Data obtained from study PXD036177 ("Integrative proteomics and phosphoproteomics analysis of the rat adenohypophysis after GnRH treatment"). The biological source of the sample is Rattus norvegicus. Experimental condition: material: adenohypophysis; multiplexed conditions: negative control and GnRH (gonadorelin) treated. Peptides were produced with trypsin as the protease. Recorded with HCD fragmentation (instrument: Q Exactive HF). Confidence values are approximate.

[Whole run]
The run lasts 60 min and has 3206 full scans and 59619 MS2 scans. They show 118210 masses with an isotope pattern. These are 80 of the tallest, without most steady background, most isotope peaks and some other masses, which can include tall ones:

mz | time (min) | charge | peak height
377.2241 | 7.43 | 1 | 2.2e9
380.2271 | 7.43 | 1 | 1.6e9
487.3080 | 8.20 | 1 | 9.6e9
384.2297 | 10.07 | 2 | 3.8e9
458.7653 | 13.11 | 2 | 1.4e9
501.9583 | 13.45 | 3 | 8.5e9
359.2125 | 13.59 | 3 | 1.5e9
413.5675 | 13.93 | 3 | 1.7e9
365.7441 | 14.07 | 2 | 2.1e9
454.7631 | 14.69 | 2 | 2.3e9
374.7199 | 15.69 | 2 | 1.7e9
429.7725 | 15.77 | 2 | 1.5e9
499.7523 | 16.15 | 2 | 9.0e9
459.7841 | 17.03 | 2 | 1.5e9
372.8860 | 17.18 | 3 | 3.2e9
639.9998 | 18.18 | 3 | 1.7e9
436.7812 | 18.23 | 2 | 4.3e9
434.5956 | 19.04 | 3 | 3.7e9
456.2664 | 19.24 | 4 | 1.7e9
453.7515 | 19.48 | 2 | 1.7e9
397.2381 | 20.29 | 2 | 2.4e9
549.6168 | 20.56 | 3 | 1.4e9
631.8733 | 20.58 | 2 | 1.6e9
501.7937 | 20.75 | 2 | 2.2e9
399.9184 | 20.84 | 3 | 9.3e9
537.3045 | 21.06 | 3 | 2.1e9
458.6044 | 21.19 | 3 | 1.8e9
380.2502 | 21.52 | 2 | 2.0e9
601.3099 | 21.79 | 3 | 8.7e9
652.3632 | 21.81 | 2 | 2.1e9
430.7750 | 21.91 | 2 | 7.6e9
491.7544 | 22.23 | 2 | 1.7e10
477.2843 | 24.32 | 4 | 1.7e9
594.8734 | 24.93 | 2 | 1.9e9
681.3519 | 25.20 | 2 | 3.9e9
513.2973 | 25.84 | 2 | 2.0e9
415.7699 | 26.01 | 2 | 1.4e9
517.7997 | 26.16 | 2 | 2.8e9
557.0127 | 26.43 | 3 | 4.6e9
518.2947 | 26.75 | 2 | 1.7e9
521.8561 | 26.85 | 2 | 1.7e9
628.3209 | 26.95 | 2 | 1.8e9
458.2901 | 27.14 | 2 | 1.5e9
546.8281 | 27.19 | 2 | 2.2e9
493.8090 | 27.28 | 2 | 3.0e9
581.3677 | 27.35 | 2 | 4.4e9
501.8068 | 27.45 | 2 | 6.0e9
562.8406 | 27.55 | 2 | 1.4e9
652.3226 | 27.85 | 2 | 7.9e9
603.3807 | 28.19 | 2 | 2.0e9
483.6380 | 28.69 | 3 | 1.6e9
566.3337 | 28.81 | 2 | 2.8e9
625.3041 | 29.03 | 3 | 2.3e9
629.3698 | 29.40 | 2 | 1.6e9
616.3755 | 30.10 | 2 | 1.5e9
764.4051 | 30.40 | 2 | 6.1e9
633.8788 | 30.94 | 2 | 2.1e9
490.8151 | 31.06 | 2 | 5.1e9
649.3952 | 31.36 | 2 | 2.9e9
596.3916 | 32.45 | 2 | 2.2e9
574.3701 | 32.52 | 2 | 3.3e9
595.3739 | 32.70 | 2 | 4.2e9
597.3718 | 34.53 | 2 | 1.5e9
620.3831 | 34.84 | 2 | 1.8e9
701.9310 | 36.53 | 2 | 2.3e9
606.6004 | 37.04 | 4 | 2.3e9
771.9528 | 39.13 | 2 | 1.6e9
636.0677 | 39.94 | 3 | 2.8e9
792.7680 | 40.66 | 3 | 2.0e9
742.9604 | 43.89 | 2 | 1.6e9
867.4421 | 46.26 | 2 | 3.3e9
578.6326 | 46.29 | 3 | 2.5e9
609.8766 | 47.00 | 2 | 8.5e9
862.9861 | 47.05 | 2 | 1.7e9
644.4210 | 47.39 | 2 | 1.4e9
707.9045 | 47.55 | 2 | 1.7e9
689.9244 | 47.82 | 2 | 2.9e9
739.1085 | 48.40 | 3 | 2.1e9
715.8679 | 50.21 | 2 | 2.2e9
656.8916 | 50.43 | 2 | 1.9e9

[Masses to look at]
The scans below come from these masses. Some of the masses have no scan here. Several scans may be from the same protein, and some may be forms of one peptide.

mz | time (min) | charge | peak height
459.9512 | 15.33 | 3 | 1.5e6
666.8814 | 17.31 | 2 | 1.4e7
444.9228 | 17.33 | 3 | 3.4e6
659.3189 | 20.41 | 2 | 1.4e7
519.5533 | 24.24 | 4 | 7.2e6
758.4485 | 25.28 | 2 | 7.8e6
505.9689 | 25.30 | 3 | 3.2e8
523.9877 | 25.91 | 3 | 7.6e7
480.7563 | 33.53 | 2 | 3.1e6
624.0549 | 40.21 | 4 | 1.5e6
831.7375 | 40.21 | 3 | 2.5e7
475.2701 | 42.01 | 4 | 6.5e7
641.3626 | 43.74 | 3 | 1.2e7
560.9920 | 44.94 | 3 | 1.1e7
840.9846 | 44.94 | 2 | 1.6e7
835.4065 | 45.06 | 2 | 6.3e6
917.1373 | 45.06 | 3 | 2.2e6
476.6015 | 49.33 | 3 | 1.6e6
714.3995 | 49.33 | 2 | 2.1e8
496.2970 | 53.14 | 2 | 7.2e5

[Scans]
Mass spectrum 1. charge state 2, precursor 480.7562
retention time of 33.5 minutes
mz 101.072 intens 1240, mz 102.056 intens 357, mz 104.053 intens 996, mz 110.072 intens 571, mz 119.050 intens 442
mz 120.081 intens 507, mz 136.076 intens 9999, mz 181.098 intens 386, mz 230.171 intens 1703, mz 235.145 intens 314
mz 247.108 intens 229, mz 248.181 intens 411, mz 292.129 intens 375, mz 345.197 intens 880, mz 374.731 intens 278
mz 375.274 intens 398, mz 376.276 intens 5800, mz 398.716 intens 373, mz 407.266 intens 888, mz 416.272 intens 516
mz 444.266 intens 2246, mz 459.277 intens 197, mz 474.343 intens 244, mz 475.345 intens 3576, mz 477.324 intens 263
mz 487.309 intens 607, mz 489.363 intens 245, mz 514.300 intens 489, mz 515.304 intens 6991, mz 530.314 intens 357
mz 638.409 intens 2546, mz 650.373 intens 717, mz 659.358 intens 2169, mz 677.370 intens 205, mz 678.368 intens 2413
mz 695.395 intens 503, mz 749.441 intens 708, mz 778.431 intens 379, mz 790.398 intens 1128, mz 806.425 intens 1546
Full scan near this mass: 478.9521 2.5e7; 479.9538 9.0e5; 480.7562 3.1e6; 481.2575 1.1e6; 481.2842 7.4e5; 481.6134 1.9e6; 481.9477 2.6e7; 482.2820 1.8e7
Fragment matches: nothing assigned
Candidate sequences: unassigned

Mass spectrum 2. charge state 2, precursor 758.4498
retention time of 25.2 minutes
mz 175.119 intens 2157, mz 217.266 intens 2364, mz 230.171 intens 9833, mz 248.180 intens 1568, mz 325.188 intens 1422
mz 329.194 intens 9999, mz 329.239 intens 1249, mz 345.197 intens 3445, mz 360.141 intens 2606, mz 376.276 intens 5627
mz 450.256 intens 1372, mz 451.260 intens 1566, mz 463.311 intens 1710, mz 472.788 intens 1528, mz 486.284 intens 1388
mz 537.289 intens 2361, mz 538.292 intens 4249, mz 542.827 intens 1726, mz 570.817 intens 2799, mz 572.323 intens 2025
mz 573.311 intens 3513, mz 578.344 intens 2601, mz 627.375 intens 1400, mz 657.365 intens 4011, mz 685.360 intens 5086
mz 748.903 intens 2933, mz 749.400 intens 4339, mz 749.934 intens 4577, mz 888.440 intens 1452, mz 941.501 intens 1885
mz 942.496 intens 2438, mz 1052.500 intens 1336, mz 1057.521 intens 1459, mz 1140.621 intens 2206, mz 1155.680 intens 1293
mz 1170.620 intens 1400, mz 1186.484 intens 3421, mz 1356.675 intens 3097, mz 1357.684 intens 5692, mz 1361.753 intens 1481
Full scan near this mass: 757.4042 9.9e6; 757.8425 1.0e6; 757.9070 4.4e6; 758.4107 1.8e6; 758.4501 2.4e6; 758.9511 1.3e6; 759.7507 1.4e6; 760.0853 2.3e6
Fragment matches:
whole tag: 230.171
y1: 376.276
y6^2+: 472.788
b8^2+: 570.817
b3: 572.323
p-NH3^2+: 749.934
b8: 1140.621
Candidate sequences:
1. (+229.16)-NLDISRPDK(+229.16) (80%)
2. anything else (20%)
From: Dolichyl-diphosphooligosaccharide--protein glycosyltransferase subunit STT3A (Stt3a, A0A8I6AND0), if the peptide is right

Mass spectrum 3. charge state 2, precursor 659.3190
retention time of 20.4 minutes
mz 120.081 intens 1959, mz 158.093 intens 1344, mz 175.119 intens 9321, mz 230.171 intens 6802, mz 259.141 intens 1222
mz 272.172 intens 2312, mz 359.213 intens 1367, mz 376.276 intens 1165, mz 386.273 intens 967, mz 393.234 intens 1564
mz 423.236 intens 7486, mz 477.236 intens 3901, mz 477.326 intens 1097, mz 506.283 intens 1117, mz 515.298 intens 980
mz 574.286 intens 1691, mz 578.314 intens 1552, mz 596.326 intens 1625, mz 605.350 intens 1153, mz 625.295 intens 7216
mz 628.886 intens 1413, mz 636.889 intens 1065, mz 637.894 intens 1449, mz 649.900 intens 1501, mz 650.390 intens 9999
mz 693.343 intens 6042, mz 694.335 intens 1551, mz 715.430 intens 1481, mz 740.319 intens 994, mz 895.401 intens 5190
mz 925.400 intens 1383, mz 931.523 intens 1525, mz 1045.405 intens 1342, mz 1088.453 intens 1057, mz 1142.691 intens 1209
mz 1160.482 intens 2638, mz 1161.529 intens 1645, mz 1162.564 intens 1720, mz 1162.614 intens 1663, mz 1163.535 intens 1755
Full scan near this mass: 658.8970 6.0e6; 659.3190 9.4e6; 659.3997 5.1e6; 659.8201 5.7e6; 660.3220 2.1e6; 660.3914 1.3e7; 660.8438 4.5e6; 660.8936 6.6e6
Fragment matches:
immonium F: 120.081
y1-NH3: 158.093
y1: 175.119
whole tag: 230.171
y2-NH3: 259.141
b1: 393.234
y3: 423.236
b3: 578.314
y5: 625.295
b4: 693.343
y6: 740.319
b6: 895.401
y8: 925.400
Candidate sequences:
1. (+229.16)-YGQN(+0.98)SDFTR (99%)
From: Signal recognition particle subunit SRP72 (Srp72, A0A8I5ZUX3)

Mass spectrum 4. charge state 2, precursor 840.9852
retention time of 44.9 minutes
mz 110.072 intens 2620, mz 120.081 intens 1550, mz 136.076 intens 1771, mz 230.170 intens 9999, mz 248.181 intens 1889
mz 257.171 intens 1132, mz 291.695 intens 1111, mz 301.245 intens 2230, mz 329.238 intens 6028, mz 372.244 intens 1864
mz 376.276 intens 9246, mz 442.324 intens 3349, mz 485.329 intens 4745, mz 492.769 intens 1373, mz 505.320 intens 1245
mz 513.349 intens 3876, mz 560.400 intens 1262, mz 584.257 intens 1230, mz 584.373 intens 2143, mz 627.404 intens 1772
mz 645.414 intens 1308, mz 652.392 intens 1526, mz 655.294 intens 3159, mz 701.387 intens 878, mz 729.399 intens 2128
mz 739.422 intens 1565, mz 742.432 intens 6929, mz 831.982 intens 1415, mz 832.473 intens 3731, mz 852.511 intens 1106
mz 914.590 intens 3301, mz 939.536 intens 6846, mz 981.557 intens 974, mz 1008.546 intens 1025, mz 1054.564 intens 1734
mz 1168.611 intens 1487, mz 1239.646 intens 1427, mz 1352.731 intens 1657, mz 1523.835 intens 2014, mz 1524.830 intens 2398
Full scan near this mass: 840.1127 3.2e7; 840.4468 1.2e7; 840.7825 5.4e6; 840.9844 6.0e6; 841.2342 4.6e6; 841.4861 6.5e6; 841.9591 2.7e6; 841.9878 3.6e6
Fragment matches:
immonium F: 120.081
whole tag: 230.170
a1: 301.245
b1: 329.238
y1: 376.276
b2: 442.324
y2: 505.320
b4: 627.404
y3: 652.392
y4: 739.422
b5: 742.432
p-H2O^2+: 831.982
p-NH3^2+: 832.473
y5: 852.511
y6: 939.536
y7: 1054.564
y8: 1168.611
y9: 1239.646
y10: 1352.731
Candidate sequences:
1. (+229.16)-VLANN(+0.98)SLSFEK(+229.16) (99%)
From: Signal recognition particle subunit SRP72 (Srp72, A0A8I5ZUX3)

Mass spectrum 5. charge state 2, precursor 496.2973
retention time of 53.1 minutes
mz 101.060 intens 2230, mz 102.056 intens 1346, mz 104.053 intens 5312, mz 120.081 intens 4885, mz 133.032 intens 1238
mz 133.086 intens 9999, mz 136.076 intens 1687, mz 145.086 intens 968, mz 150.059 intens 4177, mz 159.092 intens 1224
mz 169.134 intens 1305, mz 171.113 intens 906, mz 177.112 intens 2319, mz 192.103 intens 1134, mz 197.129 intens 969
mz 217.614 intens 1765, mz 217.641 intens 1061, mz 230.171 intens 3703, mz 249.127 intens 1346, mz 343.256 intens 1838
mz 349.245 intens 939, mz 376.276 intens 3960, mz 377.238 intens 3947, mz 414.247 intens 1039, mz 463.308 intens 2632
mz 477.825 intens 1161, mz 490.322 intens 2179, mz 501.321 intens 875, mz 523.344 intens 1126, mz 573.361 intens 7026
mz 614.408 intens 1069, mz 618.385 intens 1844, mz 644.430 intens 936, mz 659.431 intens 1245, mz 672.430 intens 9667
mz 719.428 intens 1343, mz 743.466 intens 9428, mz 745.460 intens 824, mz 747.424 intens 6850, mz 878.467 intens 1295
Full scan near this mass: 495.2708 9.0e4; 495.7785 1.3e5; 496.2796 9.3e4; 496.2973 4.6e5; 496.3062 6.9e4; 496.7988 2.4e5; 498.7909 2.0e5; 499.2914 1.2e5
Fragment matches:
immonium M: 104.053
immonium F: 120.081
y1: 150.059
internal PV-CO: 169.134
internal VA: 171.113
internal PV: 197.129
whole tag: 230.171
y2: 249.127
a1: 349.245
b1: 377.238
b3: 573.361
a4: 644.430
b4: 672.430
b5: 743.466
Candidate sequences:
1. (+229.16)-FPVVAVM (95%)
From: Gephyrin (Gphn, Q03555)

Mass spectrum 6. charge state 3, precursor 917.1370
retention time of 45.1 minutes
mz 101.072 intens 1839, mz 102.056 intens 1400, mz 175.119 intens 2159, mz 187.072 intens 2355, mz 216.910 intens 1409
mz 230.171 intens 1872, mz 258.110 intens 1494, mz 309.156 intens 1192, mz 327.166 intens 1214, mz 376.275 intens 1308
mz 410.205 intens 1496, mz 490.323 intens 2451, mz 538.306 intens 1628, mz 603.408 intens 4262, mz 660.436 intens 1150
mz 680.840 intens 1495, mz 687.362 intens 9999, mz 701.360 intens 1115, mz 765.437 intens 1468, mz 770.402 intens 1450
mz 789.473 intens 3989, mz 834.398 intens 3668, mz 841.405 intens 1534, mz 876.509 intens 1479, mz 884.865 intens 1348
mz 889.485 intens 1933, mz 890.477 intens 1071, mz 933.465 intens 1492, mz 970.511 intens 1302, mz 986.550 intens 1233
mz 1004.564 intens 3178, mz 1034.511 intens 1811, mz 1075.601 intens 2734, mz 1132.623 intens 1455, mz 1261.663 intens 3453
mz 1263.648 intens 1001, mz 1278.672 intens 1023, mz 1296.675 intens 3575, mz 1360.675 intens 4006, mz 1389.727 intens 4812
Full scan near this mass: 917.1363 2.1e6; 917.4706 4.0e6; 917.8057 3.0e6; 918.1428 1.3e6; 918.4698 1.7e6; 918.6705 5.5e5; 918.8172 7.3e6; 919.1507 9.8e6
Fragment matches:
immonium Q: 101.072
immonium E: 102.056
y1: 175.119
internal GE: 187.072
whole tag: 230.171
internal EQ: 258.110
internal QPT-H2O: 309.156
internal QPT: 327.166
b2: 490.323
b3: 603.408
b4: 660.436
y12^2+: 680.840
y6: 687.362
y7-CH4SO: 770.402
b5: 789.473
y7: 834.398
b6: 876.509
y8: 933.465
y9-CH4SO: 970.511
b7-H2O: 986.550
b7: 1004.564
y9: 1034.511
b8: 1075.601
b9: 1132.623
b10: 1261.663
y12-CH4SO: 1296.675
y12: 1360.675
b11: 1389.727
Candidate sequences:
1. (+229.16)-FIIGESQAGEQPTQTVM(+15.99)PGQVMR (98%)
From: Gephyrin (Gphn, Q03555)

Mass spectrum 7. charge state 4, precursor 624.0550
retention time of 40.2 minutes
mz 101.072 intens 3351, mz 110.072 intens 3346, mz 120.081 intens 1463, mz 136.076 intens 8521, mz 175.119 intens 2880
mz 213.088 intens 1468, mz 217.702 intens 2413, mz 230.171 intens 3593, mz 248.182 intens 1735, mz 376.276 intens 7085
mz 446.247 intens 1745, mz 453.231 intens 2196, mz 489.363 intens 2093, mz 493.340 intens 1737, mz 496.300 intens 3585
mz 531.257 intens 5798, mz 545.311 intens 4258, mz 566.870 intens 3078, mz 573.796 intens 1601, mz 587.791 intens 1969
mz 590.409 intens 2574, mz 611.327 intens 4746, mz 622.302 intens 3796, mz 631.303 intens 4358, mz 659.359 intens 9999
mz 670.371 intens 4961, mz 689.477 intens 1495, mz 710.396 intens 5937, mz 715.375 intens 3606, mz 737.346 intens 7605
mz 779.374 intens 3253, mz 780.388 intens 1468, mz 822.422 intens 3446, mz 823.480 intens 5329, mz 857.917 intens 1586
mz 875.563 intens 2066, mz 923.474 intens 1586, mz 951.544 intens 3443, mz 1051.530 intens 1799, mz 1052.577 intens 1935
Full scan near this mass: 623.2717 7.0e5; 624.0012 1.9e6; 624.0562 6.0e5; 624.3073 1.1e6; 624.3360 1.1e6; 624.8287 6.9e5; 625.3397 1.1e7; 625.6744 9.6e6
Fragment matches:
immonium Q: 101.072
immonium H: 110.072
immonium F: 120.081
y1: 175.119
whole tag: 230.171
y4: 545.311
b8^2+: 587.791
b9-H2O^2+: 622.302
b9^2+: 631.303
y6-CH4SO: 715.375
b11^2+: 737.346
y6: 779.374
b13^2+: 857.917
Candidate sequences:
1. (+229.16)-IFC(+57.02)C(+57.02)HGGLSPDLQSM(+15.99)EQIR (90%)
From: Serine/threonine-protein phosphatase PP1-alpha catalytic subunit (Ppp1ca, P62138) (or a close relative)

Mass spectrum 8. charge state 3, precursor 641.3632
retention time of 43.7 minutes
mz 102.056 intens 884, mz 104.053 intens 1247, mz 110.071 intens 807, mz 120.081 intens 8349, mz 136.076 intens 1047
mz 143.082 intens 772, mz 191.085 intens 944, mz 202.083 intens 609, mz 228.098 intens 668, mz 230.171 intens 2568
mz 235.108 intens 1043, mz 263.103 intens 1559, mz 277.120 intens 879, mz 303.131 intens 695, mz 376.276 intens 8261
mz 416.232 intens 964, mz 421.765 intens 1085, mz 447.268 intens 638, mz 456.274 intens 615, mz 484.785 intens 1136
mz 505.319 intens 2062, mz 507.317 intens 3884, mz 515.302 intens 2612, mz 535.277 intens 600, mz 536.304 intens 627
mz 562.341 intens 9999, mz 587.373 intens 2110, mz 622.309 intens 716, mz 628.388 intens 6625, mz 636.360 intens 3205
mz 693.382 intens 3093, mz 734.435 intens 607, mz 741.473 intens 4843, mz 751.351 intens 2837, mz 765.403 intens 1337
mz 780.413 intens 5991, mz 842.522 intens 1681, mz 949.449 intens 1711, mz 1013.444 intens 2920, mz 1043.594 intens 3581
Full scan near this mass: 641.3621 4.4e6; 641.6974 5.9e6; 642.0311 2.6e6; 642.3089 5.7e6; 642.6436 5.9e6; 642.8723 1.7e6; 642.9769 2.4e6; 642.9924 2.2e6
Fragment matches:
immonium E: 102.056
immonium M: 104.053
internal SGG: 202.083
whole tag: 230.171
internal TSGG: 303.131
y1: 376.276
b2: 416.232
y2: 505.319
b3: 515.302
y3: 562.341
b4: 628.388
y4: 693.382
b5: 741.473
y5: 780.413
b6: 842.522
b9: 1043.594
Candidate sequences:
1. (+229.16)-ADVIITSGGVSMGEK(+229.16) (99%)
From: Gephyrin (Gphn, Q03555)
Likely also present: (+229.16)-M(+15.99)TGSEFDFEEMK(+229.16) (3+, m/z 642.31): y2 507.317, b3 535.277, b4 622.309, y3 636.360, b5 751.351, y4 765.403, b7 1013.444

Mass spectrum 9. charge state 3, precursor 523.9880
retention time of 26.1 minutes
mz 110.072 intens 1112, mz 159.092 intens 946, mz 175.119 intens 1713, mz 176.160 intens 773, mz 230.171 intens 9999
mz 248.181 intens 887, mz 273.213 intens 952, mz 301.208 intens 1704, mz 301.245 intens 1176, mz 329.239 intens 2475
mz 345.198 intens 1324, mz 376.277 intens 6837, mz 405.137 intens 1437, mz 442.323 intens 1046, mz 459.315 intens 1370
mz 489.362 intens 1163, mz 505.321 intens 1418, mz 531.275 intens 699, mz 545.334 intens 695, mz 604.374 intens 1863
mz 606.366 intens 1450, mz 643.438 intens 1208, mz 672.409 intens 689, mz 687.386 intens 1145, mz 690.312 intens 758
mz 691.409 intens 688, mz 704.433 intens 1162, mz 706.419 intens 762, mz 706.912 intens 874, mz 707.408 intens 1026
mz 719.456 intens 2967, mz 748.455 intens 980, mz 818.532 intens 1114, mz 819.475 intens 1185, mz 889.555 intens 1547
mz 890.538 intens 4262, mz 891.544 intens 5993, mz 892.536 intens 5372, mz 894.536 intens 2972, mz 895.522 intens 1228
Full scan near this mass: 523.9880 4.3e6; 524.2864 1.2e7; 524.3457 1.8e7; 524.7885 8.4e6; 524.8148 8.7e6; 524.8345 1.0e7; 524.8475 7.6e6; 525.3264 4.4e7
Fragment matches: nothing assigned
Candidate sequences: not identified

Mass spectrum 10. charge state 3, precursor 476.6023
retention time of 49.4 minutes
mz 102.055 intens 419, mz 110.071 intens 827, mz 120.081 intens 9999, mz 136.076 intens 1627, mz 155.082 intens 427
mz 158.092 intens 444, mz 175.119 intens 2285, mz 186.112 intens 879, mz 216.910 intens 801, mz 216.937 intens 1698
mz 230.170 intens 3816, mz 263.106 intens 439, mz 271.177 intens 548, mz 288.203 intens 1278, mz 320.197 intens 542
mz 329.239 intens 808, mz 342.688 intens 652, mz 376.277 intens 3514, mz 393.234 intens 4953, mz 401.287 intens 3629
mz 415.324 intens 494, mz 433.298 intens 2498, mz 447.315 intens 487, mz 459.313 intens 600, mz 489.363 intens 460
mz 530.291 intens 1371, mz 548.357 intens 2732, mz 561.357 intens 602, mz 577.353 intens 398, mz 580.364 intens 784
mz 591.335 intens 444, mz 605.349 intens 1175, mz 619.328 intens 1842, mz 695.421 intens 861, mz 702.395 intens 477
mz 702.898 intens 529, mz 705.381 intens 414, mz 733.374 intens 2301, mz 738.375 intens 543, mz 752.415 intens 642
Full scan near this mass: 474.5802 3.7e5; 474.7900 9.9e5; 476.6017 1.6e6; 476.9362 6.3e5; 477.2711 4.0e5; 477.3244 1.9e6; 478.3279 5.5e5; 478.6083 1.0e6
Fragment matches:
immonium E: 102.055
immonium F: 120.081
immonium Y: 136.076
y1-NH3: 158.092
y1: 175.119
whole tag: 230.170
y2-NH3: 271.177
y2: 288.203
b1: 393.234
y3: 401.287
y4: 548.357
a3: 591.335
b3: 619.328
y5: 695.421
a4: 705.381
b4: 733.374
Candidate sequences:
1. (+229.16)-YPENFFLLR (99%)
From: Serine/threonine-protein phosphatase PP1-alpha catalytic subunit (Ppp1ca, P62138) (or a close relative)

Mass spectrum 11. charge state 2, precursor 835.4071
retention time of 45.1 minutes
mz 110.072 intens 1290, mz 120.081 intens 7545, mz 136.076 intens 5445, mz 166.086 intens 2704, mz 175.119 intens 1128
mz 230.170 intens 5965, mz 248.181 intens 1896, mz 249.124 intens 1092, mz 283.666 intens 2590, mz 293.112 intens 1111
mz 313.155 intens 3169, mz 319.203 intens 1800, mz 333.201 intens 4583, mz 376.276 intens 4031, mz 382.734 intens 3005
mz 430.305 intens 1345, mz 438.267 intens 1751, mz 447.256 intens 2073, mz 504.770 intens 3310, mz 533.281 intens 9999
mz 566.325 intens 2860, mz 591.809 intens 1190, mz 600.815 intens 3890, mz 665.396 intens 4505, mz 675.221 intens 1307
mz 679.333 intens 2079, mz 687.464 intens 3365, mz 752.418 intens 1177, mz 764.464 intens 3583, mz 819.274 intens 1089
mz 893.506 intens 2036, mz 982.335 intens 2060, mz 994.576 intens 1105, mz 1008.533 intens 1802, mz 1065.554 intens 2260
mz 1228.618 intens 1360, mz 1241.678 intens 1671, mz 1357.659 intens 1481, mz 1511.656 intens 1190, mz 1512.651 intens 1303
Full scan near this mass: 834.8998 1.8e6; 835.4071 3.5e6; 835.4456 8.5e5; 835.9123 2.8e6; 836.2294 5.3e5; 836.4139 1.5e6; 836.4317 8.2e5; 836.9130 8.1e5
Fragment matches:
immonium H: 110.072
immonium F: 120.081
immonium Y: 136.076
y1: 166.086
whole tag: 230.170
internal YE: 293.112
y2: 313.155
b2: 438.267
b6^2+: 447.256
b7^2+: 504.770
b8^2+: 533.281
b3: 566.325
b4: 665.396
b10^2+: 679.333
b5: 764.464
b6: 893.506
b7: 1008.533
b8: 1065.554
b9: 1228.618
b10: 1357.659
Candidate sequences:
1. (+229.16)-AHQVVEDGYEFF (99%)
From: Serine/threonine-protein phosphatase PP1-alpha catalytic subunit (Ppp1ca, P62138) (or a close relative)

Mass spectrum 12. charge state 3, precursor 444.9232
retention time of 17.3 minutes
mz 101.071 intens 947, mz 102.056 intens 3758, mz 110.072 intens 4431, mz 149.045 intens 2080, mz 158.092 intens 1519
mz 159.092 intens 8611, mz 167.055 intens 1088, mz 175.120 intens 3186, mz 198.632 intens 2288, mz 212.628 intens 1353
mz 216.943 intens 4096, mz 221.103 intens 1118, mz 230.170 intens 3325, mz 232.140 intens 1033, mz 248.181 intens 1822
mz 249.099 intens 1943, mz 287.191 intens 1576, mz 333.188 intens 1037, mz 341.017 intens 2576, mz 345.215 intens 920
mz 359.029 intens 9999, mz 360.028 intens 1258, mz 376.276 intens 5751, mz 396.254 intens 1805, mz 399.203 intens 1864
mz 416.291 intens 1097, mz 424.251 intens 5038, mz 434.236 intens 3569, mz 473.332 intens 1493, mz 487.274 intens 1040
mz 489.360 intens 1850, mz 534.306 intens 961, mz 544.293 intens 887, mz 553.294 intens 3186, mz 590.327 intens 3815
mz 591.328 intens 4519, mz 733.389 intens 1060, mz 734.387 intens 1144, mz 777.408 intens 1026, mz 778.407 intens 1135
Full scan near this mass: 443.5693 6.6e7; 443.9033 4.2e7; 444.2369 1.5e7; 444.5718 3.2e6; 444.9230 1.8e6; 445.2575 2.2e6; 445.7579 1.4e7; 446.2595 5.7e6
Fragment matches:
immonium Q: 101.071
immonium E: 102.056
whole tag: 230.170
y1: 376.276
b2: 487.274
y2: 489.360
b3: 544.293
Candidate sequences:
1. (+229.16)-EQGQGDLK(+229.16) (90%)
From: Signal recognition particle subunit SRP72 (Srp72, A0A8I5ZUX3)
Likely also present: (+229.16)-GHEWGVTTGR (3+, m/z 443.57): y1 175.120, y2 232.140, y3 333.188, b2 424.251, y4 434.236, b3 553.294, y6 590.327

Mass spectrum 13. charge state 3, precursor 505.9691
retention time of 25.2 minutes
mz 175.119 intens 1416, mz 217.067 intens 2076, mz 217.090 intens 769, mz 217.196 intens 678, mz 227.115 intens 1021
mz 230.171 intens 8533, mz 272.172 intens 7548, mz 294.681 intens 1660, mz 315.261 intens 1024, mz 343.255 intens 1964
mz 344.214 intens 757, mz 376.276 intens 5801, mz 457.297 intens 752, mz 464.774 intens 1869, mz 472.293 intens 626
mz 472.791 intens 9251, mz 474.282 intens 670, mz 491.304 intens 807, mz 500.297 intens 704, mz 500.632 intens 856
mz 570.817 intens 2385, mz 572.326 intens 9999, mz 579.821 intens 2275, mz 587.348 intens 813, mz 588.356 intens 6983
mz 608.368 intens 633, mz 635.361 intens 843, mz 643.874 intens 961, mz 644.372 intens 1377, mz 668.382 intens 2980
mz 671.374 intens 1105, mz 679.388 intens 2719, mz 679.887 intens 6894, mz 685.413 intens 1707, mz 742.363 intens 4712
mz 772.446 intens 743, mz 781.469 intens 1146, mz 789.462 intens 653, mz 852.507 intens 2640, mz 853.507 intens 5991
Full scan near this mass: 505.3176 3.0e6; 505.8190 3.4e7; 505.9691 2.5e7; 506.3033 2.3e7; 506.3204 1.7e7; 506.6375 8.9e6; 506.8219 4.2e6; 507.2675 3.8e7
Fragment matches:
whole tag: 230.171
y3^2+: 294.681
b1: 344.214
y1: 376.276
b2: 457.297
b6^2+: 464.774
y6^2+: 472.791
y2-NH3: 474.282
y2: 491.304
p-NH3^3+: 500.297
p-NH3^3+ iso1: 500.632
b8^2+: 570.817
b3: 572.326
y3: 588.356
b4-NH3: 668.382
b4: 685.413
b5: 772.446
Candidate sequences:
1. (+229.16)-NLDISRPDK(+229.16) (99%)
From: Dolichyl-diphosphooligosaccharide--protein glycosyltransferase subunit STT3A (Stt3a, A0A8I6AND0)

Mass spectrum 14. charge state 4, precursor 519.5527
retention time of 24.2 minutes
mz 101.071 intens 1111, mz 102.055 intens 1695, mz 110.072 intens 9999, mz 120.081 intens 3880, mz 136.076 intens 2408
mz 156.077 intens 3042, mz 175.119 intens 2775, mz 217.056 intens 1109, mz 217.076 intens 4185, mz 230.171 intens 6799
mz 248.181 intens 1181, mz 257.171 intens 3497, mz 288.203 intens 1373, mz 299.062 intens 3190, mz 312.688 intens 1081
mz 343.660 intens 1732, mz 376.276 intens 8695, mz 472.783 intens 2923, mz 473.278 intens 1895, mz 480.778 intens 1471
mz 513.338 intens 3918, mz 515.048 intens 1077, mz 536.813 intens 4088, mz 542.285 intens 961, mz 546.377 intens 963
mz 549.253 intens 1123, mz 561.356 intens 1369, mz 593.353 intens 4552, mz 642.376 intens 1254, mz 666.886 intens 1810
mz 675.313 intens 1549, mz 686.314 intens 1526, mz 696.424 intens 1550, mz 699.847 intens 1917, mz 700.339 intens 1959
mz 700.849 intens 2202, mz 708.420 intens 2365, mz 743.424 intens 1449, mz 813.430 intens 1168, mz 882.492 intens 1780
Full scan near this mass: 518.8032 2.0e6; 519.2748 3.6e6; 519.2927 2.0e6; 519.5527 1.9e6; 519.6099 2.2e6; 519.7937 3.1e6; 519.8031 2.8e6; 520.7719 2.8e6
Fragment matches:
immonium Q: 101.071
immonium E: 102.055
immonium H: 110.072
immonium F: 120.081
whole tag: 230.171
y2^2+: 257.171
y3-H2O^2+: 312.688
y1: 376.276
b4^2+: 472.783
y2: 513.338
p-H2O^4+: 515.048
b5^2+: 536.813
b6^2+: 593.353
y3: 642.376
b7^2+: 666.886
y4: 743.424
Candidate sequences:
1. (+229.16)-NK(+229.16)QDQLFTEHK(+229.16) (99%)
From: GATOR2 complex protein WDR24 (Wdr24, A0A8I6AND7)

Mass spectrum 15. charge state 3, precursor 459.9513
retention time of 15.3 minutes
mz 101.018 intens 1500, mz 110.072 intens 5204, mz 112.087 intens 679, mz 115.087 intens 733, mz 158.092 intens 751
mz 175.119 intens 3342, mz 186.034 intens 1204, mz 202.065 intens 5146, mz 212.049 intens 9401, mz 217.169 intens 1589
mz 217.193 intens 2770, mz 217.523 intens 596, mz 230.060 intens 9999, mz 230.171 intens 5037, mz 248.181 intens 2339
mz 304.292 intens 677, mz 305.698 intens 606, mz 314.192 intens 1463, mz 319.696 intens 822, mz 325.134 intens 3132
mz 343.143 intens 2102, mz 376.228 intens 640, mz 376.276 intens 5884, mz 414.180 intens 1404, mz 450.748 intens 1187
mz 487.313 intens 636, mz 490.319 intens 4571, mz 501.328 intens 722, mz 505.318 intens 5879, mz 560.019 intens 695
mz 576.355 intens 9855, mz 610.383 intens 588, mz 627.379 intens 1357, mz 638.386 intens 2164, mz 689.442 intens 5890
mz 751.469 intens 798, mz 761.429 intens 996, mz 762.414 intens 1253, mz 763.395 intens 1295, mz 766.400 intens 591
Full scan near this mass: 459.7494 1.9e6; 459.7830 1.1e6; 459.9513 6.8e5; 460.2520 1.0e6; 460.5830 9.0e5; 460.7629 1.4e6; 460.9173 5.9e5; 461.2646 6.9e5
Fragment matches:
immonium H: 110.072
whole tag: 230.171
y3^2+: 314.192
b4^2+: 319.696
y1: 376.276
y2: 490.319
b3: 501.328
y3: 627.379
b4: 638.386
b5: 751.469
Candidate sequences:
1. (+229.16)-LTGHLHNK(+229.16) (98%)
From: GPN-loop GTPase (Gpn1, A0A8I6ATM7)

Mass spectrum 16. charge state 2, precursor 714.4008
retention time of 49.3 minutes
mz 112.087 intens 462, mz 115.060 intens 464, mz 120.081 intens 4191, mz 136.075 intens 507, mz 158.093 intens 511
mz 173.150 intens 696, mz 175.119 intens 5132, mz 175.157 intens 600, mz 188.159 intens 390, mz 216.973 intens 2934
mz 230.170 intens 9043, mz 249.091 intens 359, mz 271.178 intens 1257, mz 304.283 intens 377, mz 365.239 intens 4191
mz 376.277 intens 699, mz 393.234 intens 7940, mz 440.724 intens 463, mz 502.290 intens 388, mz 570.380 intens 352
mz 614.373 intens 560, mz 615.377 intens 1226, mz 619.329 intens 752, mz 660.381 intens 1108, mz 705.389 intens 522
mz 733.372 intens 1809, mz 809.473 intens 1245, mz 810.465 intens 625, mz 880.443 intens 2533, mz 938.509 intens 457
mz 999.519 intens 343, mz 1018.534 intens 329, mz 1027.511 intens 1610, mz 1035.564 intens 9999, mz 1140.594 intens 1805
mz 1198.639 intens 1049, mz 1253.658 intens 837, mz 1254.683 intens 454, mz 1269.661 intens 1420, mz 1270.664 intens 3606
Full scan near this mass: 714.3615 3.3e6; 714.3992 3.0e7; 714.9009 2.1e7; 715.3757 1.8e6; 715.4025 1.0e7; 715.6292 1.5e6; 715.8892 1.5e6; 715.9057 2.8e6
The same neutral mass as scan 10, at another charge and at about the same time. The peaks in common include that scan's b1, b3, b4 and y1.
Fragment matches:
immonium R-NH3: 112.087
immonium F: 120.081
immonium Y: 136.075
y1-NH3: 158.093
y1: 175.119
whole tag: 230.170
y2-NH3: 271.178
a1: 365.239
b1: 393.234
b3: 619.329
p-H2O^2+: 705.389
b4: 733.372
y6: 809.473
b5: 880.443
y7: 938.509
a6: 999.519
y8-NH3: 1018.534
b6: 1027.511
y8: 1035.564
b7: 1140.594
Candidate sequences:
1. (+229.16)-YPENFFLLR (99%)
From: Serine/threonine-protein phosphatase PP1-alpha catalytic subunit (Ppp1ca, P62138) (or a close relative)

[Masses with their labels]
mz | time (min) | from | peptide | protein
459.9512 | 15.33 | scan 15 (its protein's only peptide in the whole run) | (+229.16)-LTGHLHNK(+229.16) | Gpn1 (rests on one peptide)
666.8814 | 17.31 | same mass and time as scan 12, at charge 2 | (+229.16)-EQGQGDLK(+229.16) | Srp72
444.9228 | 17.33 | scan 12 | (+229.16)-EQGQGDLK(+229.16) | Srp72
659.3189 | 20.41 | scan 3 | (+229.16)-YGQN(+0.98)SDFTR | Srp72
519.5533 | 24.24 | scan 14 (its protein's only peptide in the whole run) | (+229.16)-NK(+229.16)QDQLFTEHK(+229.16) | Wdr24 (rests on one peptide)
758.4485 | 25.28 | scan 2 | (+229.16)-NLDISRPDK(+229.16) (uncertain) | Stt3a, if the peptide is right
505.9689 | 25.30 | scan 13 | (+229.16)-NLDISRPDK(+229.16) | Stt3a
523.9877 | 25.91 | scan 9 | no label | -
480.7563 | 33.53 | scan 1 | no label | -
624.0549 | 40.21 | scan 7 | (+229.16)-IFC(+57.02)C(+57.02)HGGLSPDLQSM(+15.99)EQIR | Ppp1ca (or a close relative)
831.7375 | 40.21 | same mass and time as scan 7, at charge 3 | (+229.16)-IFC(+57.02)C(+57.02)HGGLSPDLQSM(+15.99)EQIR | Ppp1ca (or a close relative)
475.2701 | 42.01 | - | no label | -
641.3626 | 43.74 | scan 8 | (+229.16)-ADVIITSGGVSMGEK(+229.16) | Gphn
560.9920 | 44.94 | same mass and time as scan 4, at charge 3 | (+229.16)-VLANN(+0.98)SLSFEK(+229.16) | Srp72
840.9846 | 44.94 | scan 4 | (+229.16)-VLANN(+0.98)SLSFEK(+229.16) | Srp72
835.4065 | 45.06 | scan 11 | (+229.16)-AHQVVEDGYEFF | Ppp1ca (or a close relative)
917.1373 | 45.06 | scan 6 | (+229.16)-FIIGESQAGEQPTQTVM(+15.99)PGQVMR | Gphn
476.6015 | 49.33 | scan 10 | (+229.16)-YPENFFLLR | Ppp1ca (or a close relative)
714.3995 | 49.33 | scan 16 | (+229.16)-YPENFFLLR | Ppp1ca (or a close relative)
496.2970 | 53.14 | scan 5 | (+229.16)-FPVVAVM | Gphn

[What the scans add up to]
- Scans 3, 4 and 12: 3 peptides of Signal recognition particle subunit SRP72 (Srp72, A0A8I5ZUX3). These scans cover residues 21-29, 74-84 and 576-583 of its 702 residues.
- Scans 5, 6 and 8: 3 peptides of Gephyrin (Gphn, Q03555). These scans cover residues 420-442, 530-536 and 597-611 of its 768 residues.
- Scans 7, 10, 11 and 16: 3 peptides of Serine/threonine-protein phosphatase PP1-alpha catalytic subunit (Ppp1ca, P62138). These scans cover residues 114-122, 169-187 and 247-258 of its 330 residues. Each could also come from a close relative.